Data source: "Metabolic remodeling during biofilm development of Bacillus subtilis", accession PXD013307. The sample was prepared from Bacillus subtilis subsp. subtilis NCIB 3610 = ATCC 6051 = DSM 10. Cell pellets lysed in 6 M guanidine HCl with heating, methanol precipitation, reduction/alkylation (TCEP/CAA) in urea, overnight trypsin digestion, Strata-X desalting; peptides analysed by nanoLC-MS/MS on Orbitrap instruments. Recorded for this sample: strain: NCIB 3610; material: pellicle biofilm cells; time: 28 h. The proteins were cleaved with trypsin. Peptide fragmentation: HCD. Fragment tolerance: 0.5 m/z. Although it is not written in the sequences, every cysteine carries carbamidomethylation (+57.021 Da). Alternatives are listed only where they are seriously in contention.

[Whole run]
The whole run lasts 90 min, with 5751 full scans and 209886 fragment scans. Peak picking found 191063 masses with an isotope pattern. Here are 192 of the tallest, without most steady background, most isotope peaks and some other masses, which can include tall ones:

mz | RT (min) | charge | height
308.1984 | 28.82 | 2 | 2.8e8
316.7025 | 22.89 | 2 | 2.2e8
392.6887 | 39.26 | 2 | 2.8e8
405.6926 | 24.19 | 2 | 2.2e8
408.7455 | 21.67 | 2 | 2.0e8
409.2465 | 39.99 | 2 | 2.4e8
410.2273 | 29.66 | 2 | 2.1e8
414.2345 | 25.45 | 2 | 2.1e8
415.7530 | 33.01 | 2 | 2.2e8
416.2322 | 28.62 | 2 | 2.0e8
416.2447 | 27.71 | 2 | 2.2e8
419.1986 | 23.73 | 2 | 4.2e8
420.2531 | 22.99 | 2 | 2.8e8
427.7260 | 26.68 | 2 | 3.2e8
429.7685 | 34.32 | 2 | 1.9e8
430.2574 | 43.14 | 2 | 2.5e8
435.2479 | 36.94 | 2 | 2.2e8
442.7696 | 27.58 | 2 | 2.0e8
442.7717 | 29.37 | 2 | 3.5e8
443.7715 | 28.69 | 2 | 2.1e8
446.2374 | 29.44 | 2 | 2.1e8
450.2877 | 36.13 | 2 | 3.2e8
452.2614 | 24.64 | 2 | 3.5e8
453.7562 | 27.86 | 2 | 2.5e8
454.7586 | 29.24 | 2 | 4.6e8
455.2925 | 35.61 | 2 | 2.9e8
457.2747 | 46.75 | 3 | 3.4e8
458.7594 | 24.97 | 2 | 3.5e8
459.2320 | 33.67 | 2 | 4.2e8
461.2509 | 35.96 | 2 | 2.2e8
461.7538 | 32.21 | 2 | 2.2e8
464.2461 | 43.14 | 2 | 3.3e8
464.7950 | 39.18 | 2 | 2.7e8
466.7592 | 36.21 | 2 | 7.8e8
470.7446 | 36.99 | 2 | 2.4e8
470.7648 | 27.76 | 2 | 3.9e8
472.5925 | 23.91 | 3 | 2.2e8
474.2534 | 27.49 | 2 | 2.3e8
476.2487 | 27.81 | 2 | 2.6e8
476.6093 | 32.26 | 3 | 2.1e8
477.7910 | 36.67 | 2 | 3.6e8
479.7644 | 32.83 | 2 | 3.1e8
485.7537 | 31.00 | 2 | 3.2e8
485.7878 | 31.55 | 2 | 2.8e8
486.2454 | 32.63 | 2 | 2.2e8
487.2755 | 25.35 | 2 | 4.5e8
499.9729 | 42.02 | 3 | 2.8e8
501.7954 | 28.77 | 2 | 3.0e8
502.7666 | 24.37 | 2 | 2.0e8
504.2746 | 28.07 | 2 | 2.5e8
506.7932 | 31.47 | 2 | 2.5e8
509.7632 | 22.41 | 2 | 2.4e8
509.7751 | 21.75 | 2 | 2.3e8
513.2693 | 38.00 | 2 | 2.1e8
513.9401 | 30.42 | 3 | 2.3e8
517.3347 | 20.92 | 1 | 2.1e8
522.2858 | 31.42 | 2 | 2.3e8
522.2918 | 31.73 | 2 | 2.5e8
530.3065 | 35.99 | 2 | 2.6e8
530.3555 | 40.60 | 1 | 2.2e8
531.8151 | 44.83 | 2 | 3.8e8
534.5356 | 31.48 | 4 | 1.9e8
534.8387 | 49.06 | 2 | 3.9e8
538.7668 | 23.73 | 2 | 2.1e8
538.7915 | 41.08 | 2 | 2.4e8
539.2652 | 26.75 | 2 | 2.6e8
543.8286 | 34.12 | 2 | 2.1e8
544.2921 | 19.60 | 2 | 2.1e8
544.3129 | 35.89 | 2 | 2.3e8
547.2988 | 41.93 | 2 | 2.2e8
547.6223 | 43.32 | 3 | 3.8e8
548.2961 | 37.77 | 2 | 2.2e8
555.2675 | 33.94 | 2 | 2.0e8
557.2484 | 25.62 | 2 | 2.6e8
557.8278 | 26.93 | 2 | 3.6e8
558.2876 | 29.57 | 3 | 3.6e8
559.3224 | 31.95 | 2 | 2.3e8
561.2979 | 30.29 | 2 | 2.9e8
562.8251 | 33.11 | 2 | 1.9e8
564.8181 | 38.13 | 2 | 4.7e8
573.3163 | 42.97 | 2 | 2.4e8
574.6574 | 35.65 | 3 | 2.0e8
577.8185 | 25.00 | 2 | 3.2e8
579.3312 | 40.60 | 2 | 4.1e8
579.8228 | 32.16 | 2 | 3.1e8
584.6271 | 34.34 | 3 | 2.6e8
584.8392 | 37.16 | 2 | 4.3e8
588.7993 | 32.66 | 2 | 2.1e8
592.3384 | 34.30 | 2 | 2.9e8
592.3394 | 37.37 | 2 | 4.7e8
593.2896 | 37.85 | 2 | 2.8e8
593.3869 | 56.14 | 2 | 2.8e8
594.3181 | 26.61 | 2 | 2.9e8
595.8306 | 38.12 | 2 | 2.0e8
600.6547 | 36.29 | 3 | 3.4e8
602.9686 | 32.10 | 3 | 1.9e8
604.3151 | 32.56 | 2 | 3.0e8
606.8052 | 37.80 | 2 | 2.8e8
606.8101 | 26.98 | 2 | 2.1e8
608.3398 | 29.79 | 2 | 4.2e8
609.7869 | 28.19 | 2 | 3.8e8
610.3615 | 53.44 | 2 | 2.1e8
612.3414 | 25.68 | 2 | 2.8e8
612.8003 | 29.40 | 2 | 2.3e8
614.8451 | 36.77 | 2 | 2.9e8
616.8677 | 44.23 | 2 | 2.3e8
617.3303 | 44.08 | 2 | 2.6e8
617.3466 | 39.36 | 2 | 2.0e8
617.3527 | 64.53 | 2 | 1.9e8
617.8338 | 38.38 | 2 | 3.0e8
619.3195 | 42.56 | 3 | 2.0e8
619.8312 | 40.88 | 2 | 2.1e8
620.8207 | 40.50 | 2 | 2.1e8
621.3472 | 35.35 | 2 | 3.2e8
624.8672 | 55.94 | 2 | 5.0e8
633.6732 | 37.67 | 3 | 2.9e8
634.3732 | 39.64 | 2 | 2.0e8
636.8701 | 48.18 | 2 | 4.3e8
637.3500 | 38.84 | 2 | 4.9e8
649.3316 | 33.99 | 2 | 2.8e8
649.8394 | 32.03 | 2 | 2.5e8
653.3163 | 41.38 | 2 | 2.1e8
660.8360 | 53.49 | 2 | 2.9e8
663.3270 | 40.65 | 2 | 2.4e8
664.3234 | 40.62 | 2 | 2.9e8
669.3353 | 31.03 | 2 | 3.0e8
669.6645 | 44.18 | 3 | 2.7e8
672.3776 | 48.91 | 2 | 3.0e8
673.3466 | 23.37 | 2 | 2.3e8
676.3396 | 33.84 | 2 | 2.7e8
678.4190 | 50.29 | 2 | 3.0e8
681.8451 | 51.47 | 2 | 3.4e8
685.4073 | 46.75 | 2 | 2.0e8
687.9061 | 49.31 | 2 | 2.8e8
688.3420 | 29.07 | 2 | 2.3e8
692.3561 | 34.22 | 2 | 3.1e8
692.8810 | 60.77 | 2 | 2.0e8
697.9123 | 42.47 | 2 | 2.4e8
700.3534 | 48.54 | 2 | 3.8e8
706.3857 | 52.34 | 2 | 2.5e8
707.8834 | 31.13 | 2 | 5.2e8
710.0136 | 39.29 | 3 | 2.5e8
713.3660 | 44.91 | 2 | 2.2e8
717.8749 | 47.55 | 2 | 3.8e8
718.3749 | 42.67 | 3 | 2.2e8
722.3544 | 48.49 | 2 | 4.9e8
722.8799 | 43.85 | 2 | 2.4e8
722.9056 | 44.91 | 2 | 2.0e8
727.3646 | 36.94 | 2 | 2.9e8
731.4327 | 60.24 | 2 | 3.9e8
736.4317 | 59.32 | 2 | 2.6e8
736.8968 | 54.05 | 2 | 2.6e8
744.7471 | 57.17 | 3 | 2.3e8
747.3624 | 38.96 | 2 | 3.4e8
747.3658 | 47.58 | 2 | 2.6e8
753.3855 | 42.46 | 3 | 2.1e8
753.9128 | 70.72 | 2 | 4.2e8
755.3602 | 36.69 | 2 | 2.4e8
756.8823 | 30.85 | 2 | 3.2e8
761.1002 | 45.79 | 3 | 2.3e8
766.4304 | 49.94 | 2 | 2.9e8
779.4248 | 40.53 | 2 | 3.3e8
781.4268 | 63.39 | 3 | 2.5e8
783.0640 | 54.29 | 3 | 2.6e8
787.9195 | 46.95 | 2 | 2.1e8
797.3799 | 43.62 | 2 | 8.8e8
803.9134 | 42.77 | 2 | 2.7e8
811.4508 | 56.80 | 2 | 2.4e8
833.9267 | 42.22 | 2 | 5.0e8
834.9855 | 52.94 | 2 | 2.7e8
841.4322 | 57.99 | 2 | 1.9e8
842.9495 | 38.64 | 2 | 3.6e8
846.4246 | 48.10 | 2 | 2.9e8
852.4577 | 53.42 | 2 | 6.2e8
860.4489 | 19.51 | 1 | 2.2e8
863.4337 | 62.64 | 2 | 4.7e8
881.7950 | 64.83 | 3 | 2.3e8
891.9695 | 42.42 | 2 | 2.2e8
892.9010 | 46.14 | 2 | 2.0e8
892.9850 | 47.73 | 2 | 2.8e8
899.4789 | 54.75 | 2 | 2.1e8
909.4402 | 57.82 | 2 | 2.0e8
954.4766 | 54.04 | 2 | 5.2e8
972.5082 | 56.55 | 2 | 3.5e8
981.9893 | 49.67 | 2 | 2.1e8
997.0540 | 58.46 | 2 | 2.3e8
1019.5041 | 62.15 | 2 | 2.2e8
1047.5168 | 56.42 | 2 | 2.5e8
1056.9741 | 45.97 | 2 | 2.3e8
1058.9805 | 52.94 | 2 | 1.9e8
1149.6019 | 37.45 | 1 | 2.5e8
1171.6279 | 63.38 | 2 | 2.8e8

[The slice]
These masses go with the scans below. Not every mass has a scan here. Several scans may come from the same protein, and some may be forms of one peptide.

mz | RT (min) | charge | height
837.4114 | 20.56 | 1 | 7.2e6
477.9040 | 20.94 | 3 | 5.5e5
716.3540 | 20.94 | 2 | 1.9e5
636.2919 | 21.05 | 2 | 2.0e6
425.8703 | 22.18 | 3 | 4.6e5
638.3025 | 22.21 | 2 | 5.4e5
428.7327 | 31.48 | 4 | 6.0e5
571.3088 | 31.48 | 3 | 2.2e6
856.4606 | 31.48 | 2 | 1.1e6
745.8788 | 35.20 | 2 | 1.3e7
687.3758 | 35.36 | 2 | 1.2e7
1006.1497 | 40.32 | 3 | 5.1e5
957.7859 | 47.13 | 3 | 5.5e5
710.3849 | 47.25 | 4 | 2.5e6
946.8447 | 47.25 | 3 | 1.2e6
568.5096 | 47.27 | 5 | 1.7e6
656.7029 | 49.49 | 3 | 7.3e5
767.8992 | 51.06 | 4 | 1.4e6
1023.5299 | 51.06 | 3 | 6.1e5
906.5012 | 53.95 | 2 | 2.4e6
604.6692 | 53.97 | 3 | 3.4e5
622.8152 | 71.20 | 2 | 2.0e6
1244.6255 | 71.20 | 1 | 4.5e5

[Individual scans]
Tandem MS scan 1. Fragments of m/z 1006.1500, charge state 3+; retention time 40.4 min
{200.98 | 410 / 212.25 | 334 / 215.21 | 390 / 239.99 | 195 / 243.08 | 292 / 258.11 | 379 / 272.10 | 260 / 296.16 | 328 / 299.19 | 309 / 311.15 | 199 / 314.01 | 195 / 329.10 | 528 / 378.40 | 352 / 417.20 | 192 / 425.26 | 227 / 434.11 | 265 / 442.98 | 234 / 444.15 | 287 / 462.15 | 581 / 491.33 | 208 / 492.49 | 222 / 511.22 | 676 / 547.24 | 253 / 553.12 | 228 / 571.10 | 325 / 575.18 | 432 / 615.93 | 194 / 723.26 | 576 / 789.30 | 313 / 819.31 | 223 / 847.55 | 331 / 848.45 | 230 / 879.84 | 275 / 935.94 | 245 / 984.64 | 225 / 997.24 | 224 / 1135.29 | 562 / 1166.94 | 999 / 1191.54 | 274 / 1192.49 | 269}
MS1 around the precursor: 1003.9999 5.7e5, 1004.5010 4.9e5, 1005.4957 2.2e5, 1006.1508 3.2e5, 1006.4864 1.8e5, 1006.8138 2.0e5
Fragment ions: 215.21 (a2); 243.08 (b2); 296.16 (b3-H2O); 314.01 (b3); 425.26 (b4-H2O); 442.98 (b4); 511.22 (y4); 553.12 (b5-H2O); 571.10 (b5); 723.26 (y6); 819.31 (y7-H2O); 879.84 (y15(2+)); 935.94 (y16(2+)); 1166.94 (y20(2+))
Call: ELAEQIPNSYIPM[Oxidation]QFDNTANPDAHRK at M+1
Match probability: 80%
Source protein: Probable cysteine synthase (ytkP, O34476), if the peptide is right

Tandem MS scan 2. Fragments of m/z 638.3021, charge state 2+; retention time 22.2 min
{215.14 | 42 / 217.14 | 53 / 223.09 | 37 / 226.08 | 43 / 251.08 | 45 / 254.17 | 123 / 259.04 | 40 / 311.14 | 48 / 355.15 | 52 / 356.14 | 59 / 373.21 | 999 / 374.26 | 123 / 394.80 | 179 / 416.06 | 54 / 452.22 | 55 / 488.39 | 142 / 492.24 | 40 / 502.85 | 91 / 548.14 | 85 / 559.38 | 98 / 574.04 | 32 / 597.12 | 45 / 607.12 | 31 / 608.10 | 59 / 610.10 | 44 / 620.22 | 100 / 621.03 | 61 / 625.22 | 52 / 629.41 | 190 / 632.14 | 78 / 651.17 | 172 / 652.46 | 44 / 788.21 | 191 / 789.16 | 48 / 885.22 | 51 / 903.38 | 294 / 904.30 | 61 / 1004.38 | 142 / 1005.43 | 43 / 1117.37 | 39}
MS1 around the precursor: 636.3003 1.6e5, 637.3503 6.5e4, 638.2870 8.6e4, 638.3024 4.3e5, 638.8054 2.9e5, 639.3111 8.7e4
Fragment ions: 254.17 (b3-H2O); 259.04 (y2-NH3); 373.21 (y3 or b4); 394.80 (y6(2+) or b7(2+)); 488.39 (y4 or b5); 502.85 (y8(2+)); 559.38 (y9(2+)); 625.22 (b6); 629.41 (prec-H2O(2+)); 651.17 (y5); 788.21 (y6 or b7); 903.38 (y7 or b8); 1004.38 (y8); 1005.43 (y8 M+1); 1117.37 (y9)
Call: GTLTDHYDPTR
Match probability: 99%
Source protein: Putative membrane protease YugP (yugP, O05248)

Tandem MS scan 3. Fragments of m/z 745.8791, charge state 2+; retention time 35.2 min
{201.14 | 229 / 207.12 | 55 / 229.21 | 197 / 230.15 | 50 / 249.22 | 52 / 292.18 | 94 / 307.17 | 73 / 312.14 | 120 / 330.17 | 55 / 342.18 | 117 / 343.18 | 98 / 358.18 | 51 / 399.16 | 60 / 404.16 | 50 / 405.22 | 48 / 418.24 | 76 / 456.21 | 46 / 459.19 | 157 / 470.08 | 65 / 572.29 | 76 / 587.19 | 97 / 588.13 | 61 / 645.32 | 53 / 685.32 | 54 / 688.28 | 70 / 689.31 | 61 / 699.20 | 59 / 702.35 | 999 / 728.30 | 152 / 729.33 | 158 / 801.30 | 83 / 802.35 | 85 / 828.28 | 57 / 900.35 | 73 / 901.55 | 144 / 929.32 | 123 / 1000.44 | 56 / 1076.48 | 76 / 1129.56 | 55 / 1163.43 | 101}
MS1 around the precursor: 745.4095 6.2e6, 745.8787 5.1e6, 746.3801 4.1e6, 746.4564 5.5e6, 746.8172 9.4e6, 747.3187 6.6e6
Fragment ions: 207.12 (a2); 292.18 (b3); 587.19 (y5); 688.28 (y6); 801.30 (y7); 900.35 (y8)
Call: AYGAEVVLTPGEER
Match probability: 90%
Source protein: Probable cysteine synthase (ytkP, O34476)

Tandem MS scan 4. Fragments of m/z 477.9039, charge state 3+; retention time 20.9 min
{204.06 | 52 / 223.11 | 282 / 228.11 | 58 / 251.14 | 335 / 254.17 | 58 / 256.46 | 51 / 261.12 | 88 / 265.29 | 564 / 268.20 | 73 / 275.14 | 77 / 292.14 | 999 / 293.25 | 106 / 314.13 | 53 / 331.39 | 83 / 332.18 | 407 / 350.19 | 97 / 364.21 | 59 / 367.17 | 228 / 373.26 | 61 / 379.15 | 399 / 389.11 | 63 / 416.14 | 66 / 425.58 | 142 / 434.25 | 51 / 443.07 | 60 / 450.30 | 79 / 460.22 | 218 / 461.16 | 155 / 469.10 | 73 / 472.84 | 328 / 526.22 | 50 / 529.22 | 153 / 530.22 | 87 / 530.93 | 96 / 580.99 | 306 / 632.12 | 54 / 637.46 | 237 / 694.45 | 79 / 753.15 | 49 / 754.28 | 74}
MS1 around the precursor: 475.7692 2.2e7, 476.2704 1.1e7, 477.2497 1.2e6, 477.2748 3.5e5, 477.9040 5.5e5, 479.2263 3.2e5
Fragment ions: 254.17 (b3-H2O); 265.29 (y4(2+)); 331.39 (y2); 373.26 (b4); 425.58 (y10(3+)); 460.22 (a5); 472.84 (y7(2+)); 529.22 (y4); 580.99 (y9(2+)); 637.46 (y10(2+))
Call: GTLTDHYDPTRR
Match probability: 99%
Source protein: Putative membrane protease YugP (yugP, O05248)

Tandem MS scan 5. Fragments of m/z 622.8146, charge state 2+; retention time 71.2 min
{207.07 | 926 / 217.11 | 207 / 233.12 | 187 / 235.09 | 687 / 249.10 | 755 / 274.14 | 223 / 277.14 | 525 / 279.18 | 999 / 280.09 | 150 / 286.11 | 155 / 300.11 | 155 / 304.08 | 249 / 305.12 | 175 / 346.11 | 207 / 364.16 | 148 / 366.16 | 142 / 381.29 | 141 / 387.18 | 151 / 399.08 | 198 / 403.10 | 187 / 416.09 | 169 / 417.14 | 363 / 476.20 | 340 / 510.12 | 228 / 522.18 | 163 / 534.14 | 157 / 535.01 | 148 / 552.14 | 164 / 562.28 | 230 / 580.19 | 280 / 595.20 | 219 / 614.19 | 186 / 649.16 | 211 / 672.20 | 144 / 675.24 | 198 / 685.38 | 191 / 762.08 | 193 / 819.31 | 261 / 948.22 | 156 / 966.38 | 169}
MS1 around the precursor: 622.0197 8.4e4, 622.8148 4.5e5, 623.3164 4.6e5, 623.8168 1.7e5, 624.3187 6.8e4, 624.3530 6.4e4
Fragment ions: 249.10 (a2); 277.14 (b2); 279.18 (y2); 346.11 (b3-H2O); 364.16 (b3); 366.16 (y3); 552.14 (y4); 562.28 (b5-H2O); 580.19 (b5); 675.24 (b6-H2O); 966.38 (b8)
Call: YLSTDLWSFI
Match probability: 99%
Source protein: Probable cysteine synthase (ytkP, O34476)

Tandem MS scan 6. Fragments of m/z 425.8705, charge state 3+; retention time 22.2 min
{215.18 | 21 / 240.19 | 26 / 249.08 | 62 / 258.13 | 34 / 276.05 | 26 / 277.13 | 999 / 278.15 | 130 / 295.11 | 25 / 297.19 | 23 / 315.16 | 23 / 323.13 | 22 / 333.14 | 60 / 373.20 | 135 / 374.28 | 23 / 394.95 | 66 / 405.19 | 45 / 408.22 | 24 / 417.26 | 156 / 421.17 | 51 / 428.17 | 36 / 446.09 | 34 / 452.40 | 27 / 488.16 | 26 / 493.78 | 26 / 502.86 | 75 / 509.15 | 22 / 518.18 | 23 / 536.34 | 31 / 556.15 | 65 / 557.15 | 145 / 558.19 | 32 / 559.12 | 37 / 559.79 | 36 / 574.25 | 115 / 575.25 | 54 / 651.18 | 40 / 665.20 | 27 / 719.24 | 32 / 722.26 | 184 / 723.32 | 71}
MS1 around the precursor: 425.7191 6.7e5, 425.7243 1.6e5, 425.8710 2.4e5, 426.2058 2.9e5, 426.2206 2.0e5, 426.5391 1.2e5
Fragment ions: 276.05 (y2); 373.20 (y3 or b4); 502.86 (y8(2+)); 651.18 (y5)
Call: GTLTDHYDPTR
Match probability: 90%
Source protein: Putative membrane protease YugP (yugP, O05248)

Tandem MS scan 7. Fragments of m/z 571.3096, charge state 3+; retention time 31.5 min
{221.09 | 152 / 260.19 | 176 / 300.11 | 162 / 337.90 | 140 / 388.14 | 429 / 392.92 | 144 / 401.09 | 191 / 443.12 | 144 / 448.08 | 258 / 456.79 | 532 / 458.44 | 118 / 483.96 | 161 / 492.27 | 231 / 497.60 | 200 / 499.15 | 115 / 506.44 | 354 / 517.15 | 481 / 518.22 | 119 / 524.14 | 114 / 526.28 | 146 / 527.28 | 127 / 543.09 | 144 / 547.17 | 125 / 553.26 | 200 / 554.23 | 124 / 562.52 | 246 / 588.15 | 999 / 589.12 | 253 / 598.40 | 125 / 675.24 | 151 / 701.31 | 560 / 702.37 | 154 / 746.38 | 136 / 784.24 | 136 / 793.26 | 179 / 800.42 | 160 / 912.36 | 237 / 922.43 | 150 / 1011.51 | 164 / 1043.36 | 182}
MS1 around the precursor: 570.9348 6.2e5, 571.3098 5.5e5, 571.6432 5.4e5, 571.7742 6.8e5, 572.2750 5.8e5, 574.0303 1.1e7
Fragment ions: 300.11 (y3-NH3); 388.14 (y4); 392.92 (b6(2+)); 401.09 (y8(2+)); 456.79 (b7(2+)); 499.15 (y5-H2O); 506.44 (b8(2+)); 517.15 (y5); 518.22 (y5 M+1); 526.28 (b4); 588.15 (y6); 589.12 (y6 M+1); 598.40 (b10(2+)); 701.31 (y7); 702.37 (y7 M+1); 784.24 (b6); 800.42 (y8); 912.36 (b7); 1011.51 (b8)
Call: KIFHEEQVLAEAAAR
Match probability: 99%
Source protein: Amicoumacin kinase (amiN, O34640)

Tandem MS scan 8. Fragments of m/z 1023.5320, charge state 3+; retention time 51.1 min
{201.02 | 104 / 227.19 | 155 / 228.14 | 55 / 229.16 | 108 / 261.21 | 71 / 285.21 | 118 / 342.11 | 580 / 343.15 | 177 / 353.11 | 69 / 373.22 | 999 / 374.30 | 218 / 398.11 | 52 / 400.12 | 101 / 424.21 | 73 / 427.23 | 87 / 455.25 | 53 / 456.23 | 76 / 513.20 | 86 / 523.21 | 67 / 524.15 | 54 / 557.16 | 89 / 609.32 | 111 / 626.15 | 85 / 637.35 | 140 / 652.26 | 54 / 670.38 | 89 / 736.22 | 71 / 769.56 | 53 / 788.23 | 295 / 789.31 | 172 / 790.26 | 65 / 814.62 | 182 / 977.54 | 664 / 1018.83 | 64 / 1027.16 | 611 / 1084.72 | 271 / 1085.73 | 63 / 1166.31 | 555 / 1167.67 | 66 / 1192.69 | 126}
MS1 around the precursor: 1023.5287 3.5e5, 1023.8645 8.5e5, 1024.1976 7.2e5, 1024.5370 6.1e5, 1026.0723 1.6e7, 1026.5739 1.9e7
Fragment ions: 227.19 (b2); 285.21 (b5(2+)); 342.11 (b3); 373.22 (y3); 374.30 (y3 M+1); 427.23 (a4); 455.25 (b4); 609.32 (b6-NH3); 626.15 (b6); 788.23 (y6); 789.31 (y6 M+1); 814.62 (y14(2+))
Call: ILDINGLYDVPVEPVRGTLTDHYDPTR
Match probability: 90%
Source protein: Putative membrane protease YugP (yugP, O05248)

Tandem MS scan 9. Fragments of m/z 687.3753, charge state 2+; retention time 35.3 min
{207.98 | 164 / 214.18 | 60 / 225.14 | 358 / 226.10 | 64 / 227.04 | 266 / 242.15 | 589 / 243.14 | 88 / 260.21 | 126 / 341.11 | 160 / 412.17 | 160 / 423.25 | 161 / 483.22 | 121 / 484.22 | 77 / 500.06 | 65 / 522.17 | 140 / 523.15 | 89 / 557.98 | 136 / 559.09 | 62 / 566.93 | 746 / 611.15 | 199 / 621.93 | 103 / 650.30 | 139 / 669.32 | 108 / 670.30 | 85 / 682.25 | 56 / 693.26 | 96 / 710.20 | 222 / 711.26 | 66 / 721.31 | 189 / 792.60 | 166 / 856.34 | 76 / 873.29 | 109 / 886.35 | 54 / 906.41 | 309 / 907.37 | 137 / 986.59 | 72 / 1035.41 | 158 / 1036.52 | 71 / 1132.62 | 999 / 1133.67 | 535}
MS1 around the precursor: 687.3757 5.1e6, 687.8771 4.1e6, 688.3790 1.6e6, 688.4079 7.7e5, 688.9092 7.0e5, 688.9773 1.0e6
Fragment ions: 214.18 (a2); 225.14 (b2-NH3); 242.15 (b2); 260.21 (y2); 423.25 (y3); 522.17 (y4); 566.93 (y10(2+)); 621.93 (y11-H2O(2+)); 650.30 (y5); 721.31 (y6); 792.60 (y7); 906.41 (y8); 907.37 (y8 M+1); 1035.41 (y9); 1036.52 (y9 M+1); 1132.62 (y10); 1133.67 (y10 M+1)
Call: LQPENAAQVYLK
Match probability: 99%
Source protein: Probable cysteine synthase (ytkP, O34476)

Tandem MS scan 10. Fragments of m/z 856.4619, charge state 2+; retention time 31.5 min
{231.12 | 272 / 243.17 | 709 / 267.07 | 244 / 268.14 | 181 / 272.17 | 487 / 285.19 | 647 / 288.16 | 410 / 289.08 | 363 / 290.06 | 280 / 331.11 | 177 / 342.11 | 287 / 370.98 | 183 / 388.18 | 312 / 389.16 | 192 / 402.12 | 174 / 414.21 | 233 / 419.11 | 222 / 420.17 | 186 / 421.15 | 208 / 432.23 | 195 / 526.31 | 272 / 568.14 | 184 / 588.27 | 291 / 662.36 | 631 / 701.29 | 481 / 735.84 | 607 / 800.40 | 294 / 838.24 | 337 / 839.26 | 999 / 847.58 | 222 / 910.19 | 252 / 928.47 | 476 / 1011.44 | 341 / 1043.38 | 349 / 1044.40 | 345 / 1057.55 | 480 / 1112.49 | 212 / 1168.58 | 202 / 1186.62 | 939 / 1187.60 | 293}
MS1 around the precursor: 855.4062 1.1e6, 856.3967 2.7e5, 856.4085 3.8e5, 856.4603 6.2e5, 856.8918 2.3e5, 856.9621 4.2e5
The same neutral mass as scan 7, in a different charge state and at about the same time. Recurring here: scan 7's b4, b8, y4, y6, y7 and y8.
Fragment ions: 342.11 (y7-H2O(2+)); 388.18 (y4); 389.16 (b3); 526.31 (b4); 588.27 (y6); 662.36 (y12(2+)); 701.29 (y7); 735.84 (y13(2+)); 800.40 (y8); 847.58 (prec-H2O(2+)); 928.47 (y9); 1011.44 (b8); 1057.55 (y10); 1168.58 (y11-H2O); 1186.62 (y11); 1187.60 (y11 M+1)
Call: KIFHEEQVLAEAAAR
Match probability: 99%
Source protein: Amicoumacin kinase (amiN, O34640)

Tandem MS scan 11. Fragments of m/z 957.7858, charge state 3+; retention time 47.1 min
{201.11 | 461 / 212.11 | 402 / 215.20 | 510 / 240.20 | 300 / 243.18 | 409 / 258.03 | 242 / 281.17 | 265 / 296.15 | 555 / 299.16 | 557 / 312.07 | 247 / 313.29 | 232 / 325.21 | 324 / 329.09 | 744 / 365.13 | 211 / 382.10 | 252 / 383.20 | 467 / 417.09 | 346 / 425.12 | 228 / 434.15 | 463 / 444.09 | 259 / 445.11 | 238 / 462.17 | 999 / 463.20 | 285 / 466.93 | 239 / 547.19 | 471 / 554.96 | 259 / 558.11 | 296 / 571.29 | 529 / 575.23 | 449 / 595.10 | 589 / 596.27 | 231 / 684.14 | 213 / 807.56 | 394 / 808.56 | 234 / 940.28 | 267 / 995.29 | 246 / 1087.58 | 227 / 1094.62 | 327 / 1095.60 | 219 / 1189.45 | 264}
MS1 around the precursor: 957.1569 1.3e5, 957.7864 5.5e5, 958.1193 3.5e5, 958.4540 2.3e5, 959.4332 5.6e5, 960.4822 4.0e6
Fragment ions: 215.20 (a2); 243.18 (b2); 296.15 (b3-H2O); 312.07 (y2); 365.13 (y3-H2O); 383.20 (y3); 425.12 (b4-H2O); 571.29 (b5); 595.10 (y5); 596.27 (y5 M+1); 684.14 (b6 or y12-H2O(2+)); 807.56 (y14(2+)); 995.29 (y9); 1094.62 (y19(2+))
Call: ELAEQIPNSYIPMQFDNTANPDAHR
Match probability: 90%
Source protein: Probable cysteine synthase (ytkP, O34476)

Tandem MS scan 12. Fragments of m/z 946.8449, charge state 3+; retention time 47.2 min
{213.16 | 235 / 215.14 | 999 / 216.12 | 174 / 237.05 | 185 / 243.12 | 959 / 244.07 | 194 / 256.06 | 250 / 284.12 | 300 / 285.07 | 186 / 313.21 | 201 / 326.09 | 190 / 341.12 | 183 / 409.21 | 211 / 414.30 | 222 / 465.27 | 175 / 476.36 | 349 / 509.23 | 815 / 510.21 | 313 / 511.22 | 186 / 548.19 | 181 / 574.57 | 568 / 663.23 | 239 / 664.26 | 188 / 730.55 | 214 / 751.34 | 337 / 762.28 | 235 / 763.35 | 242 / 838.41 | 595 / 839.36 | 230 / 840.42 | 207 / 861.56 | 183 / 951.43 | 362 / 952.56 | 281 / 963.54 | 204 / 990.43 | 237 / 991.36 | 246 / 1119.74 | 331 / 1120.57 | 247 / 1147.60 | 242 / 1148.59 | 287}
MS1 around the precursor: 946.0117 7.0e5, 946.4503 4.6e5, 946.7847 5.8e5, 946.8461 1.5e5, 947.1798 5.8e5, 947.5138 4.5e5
Fragment ions: 215.14 (a2); 243.12 (b2); 284.12 (y2); 476.36 (y10(2+)); 509.23 (y5); 510.21 (y5 M+1); 574.57 (y12(2+)); 730.55 (y16(2+)); 751.34 (y8); 838.41 (y9); 839.36 (y9 M+1); 951.43 (y10); 952.56 (y10 M+1); 1147.60 (y12)
Call: ELFPDITVHVVEPAGSPVLSGGKPGAHK
Match probability: 90%
Source protein: Probable cysteine synthase (ytkP, O34476)

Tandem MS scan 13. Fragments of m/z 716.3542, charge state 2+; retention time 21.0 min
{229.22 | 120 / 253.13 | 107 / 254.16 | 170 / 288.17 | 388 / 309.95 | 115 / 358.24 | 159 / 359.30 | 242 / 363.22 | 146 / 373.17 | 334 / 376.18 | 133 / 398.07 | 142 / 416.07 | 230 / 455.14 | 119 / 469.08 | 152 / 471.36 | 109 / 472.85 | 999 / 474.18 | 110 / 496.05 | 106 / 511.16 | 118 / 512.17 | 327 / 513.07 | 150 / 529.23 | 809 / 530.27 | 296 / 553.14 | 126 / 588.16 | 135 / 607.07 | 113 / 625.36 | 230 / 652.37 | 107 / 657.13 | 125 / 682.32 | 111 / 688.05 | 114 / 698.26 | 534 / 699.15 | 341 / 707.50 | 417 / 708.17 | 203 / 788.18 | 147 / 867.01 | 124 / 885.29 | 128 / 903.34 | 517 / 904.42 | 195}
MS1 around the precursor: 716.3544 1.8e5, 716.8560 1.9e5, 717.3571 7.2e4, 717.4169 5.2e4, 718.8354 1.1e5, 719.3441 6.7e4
Same neutral mass as scan 4, at another charge and at about the same time. Recurring here: scan 4's b4, y4 and y7(2+).
Fragment ions: 254.16 (b3-H2O); 373.17 (b4); 472.85 (y7(2+)); 529.23 (y4); 530.27 (y4 M+1); 625.36 (b6); 688.05 (y11(2+)); 707.50 (prec-H2O(2+)); 788.18 (b7); 885.29 (b8-H2O); 903.34 (b8); 904.42 (b8 M+1)
Call: GTLTDHYDPTRR
Match probability: 99%
Source protein: Putative membrane protease YugP (yugP, O05248)

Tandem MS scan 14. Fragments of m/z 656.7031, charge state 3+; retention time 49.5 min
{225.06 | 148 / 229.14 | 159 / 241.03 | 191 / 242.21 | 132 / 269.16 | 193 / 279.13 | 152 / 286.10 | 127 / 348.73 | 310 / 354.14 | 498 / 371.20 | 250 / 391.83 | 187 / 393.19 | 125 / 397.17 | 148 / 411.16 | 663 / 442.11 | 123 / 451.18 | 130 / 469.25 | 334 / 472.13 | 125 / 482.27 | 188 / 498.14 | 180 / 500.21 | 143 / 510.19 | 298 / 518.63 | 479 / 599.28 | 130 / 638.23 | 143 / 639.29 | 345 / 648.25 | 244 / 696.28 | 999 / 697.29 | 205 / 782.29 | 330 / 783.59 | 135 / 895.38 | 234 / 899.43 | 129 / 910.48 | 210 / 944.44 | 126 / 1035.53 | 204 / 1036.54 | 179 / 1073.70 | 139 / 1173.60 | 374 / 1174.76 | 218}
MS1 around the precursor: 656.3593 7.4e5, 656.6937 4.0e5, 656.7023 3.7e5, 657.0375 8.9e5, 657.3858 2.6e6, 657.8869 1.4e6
Fragment ions: 348.73 (y6(2+)); 354.14 (y3-NH3 or b6-H2O(2+)); 371.20 (y3); 391.83 (b7(2+)); 498.14 (b4); 500.21 (y4); 599.28 (y5); 696.28 (y6); 697.29 (y6 M+1); 782.29 (b7); 895.38 (b8); 910.48 (y8); 1073.70 (y9); 1173.60 (b10); 1174.76 (b10 M+1)
Call: RILDINGLYDVPVEPVR
Match probability: 99%
Source protein: Putative membrane protease YugP (yugP, O05248)

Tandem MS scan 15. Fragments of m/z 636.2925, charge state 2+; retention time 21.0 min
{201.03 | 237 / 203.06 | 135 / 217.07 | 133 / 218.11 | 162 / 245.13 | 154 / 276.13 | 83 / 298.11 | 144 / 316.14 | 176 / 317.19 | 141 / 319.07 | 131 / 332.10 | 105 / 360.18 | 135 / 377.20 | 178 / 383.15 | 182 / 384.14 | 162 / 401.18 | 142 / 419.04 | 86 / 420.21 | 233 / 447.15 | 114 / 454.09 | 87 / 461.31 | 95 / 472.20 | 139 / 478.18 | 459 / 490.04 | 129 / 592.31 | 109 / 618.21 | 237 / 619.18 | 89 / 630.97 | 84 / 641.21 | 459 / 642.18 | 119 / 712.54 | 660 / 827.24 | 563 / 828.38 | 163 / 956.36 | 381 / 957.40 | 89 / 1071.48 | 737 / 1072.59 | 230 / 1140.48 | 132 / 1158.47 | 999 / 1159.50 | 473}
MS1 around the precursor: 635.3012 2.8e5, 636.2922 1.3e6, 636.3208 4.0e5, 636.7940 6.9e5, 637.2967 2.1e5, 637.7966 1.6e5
Fragment ions: 201.03 (b2); 276.13 (y2); 298.11 (b3-H2O); 316.14 (b3); 360.18 (y3-NH3); 377.20 (y3); 478.18 (y4); 641.21 (y5); 642.18 (y5 M+1); 712.54 (y6); 827.24 (y7); 828.38 (y7 M+1); 956.36 (y8); 957.40 (y8 M+1); 1071.48 (y9); 1072.59 (y9 M+1); 1140.48 (y10-H2O); 1158.47 (y10); 1159.50 (y10 M+1)
Call: ISDEDAYTTTR
Match probability: 99%
Source protein: Probable cysteine synthase (ytkP, O34476)

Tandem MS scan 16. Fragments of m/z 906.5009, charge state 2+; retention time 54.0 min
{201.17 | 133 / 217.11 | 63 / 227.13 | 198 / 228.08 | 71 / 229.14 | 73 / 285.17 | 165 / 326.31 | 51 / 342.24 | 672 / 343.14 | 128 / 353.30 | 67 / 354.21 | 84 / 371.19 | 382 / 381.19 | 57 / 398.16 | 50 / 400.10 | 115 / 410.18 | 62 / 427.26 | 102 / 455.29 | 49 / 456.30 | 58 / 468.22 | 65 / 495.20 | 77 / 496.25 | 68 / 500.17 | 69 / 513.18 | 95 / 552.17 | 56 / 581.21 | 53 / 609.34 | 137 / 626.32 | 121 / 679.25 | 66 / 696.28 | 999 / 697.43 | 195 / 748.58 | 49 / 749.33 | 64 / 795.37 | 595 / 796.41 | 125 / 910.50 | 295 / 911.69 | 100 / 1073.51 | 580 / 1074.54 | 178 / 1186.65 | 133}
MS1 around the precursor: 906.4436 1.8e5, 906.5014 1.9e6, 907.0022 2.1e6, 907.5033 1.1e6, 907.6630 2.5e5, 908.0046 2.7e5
Relative to scan 14, this peptide measures about 156.10 Da lighter. The peaks in common include scan 14's y3, y4, y6, y8 and y9. Moved by the same mass: scan 14's b4 to 342.24 (b3 here), b7 to 626.32 (b6 here).
Fragment ions: 227.13 (b2); 342.24 (b3); 353.30 (y3-H2O); 354.21 (y3-NH3); 371.19 (y3); 427.26 (a4); 455.29 (b4); 500.17 (y4); 552.17 (b5-NH3); 581.21 (y5-H2O); 609.34 (b6-NH3); 626.32 (b6); 696.28 (y6); 697.43 (y6 M+1); 795.37 (y7); 796.41 (y7 M+1); 910.50 (y8); 911.69 (y8 M+1); 1073.51 (y9); 1074.54 (y9 M+1); 1186.65 (y10)
Call: ILDINGLYDVPVEPVR
Match probability: 99%
Source protein: Putative membrane protease YugP (yugP, O05248)

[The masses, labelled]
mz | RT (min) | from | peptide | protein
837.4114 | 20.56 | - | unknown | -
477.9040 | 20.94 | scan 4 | GTLTDHYDPTRR | yugP
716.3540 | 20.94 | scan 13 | GTLTDHYDPTRR | yugP
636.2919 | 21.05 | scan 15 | ISDEDAYTTTR | ytkP
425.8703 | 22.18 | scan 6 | GTLTDHYDPTR | yugP
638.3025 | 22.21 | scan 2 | GTLTDHYDPTR | yugP
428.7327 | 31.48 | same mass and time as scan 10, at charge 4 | KIFHEEQVLAEAAAR | amiN
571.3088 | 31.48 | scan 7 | KIFHEEQVLAEAAAR | amiN
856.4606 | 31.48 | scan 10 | KIFHEEQVLAEAAAR | amiN
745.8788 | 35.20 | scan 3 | AYGAEVVLTPGEER | ytkP
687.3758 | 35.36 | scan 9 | LQPENAAQVYLK | ytkP
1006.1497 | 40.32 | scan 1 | ELAEQIPNSYIPM[Oxidation]QFDNTANPDAHRK at M+1 (uncertain) | ytkP, if the peptide is right
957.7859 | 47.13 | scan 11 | ELAEQIPNSYIPMQFDNTANPDAHR | ytkP
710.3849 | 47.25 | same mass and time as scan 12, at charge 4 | ELFPDITVHVVEPAGSPVLSGGKPGAHK | ytkP
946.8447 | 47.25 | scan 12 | ELFPDITVHVVEPAGSPVLSGGKPGAHK | ytkP
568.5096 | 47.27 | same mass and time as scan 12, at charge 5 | ELFPDITVHVVEPAGSPVLSGGKPGAHK | ytkP
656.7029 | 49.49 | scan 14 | RILDINGLYDVPVEPVR | yugP
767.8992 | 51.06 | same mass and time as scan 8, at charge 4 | ILDINGLYDVPVEPVRGTLTDHYDPTR | yugP
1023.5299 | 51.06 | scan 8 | ILDINGLYDVPVEPVRGTLTDHYDPTR | yugP
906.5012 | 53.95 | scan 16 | ILDINGLYDVPVEPVR | yugP
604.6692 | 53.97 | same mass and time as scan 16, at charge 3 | ILDINGLYDVPVEPVR | yugP
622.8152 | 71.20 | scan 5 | YLSTDLWSFI | ytkP
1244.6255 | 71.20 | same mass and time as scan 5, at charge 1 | YLSTDLWSFI | ytkP

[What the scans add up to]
- Scans 2, 4, 6, 8, 13, 14 and 16: 5 peptides of Putative membrane protease YugP (yugP, O05248). These scans cover residues 45-73 of its 225 residues.
- Scans 3, 5, 9, 11, 12 and 15: 6 peptides of Probable cysteine synthase (ytkP, O34476). These scans cover residues 23-34, 109-122, 132-156, 196-223, 247-257 and 302-311 of its 311 residues. Scan 1 may belong here too.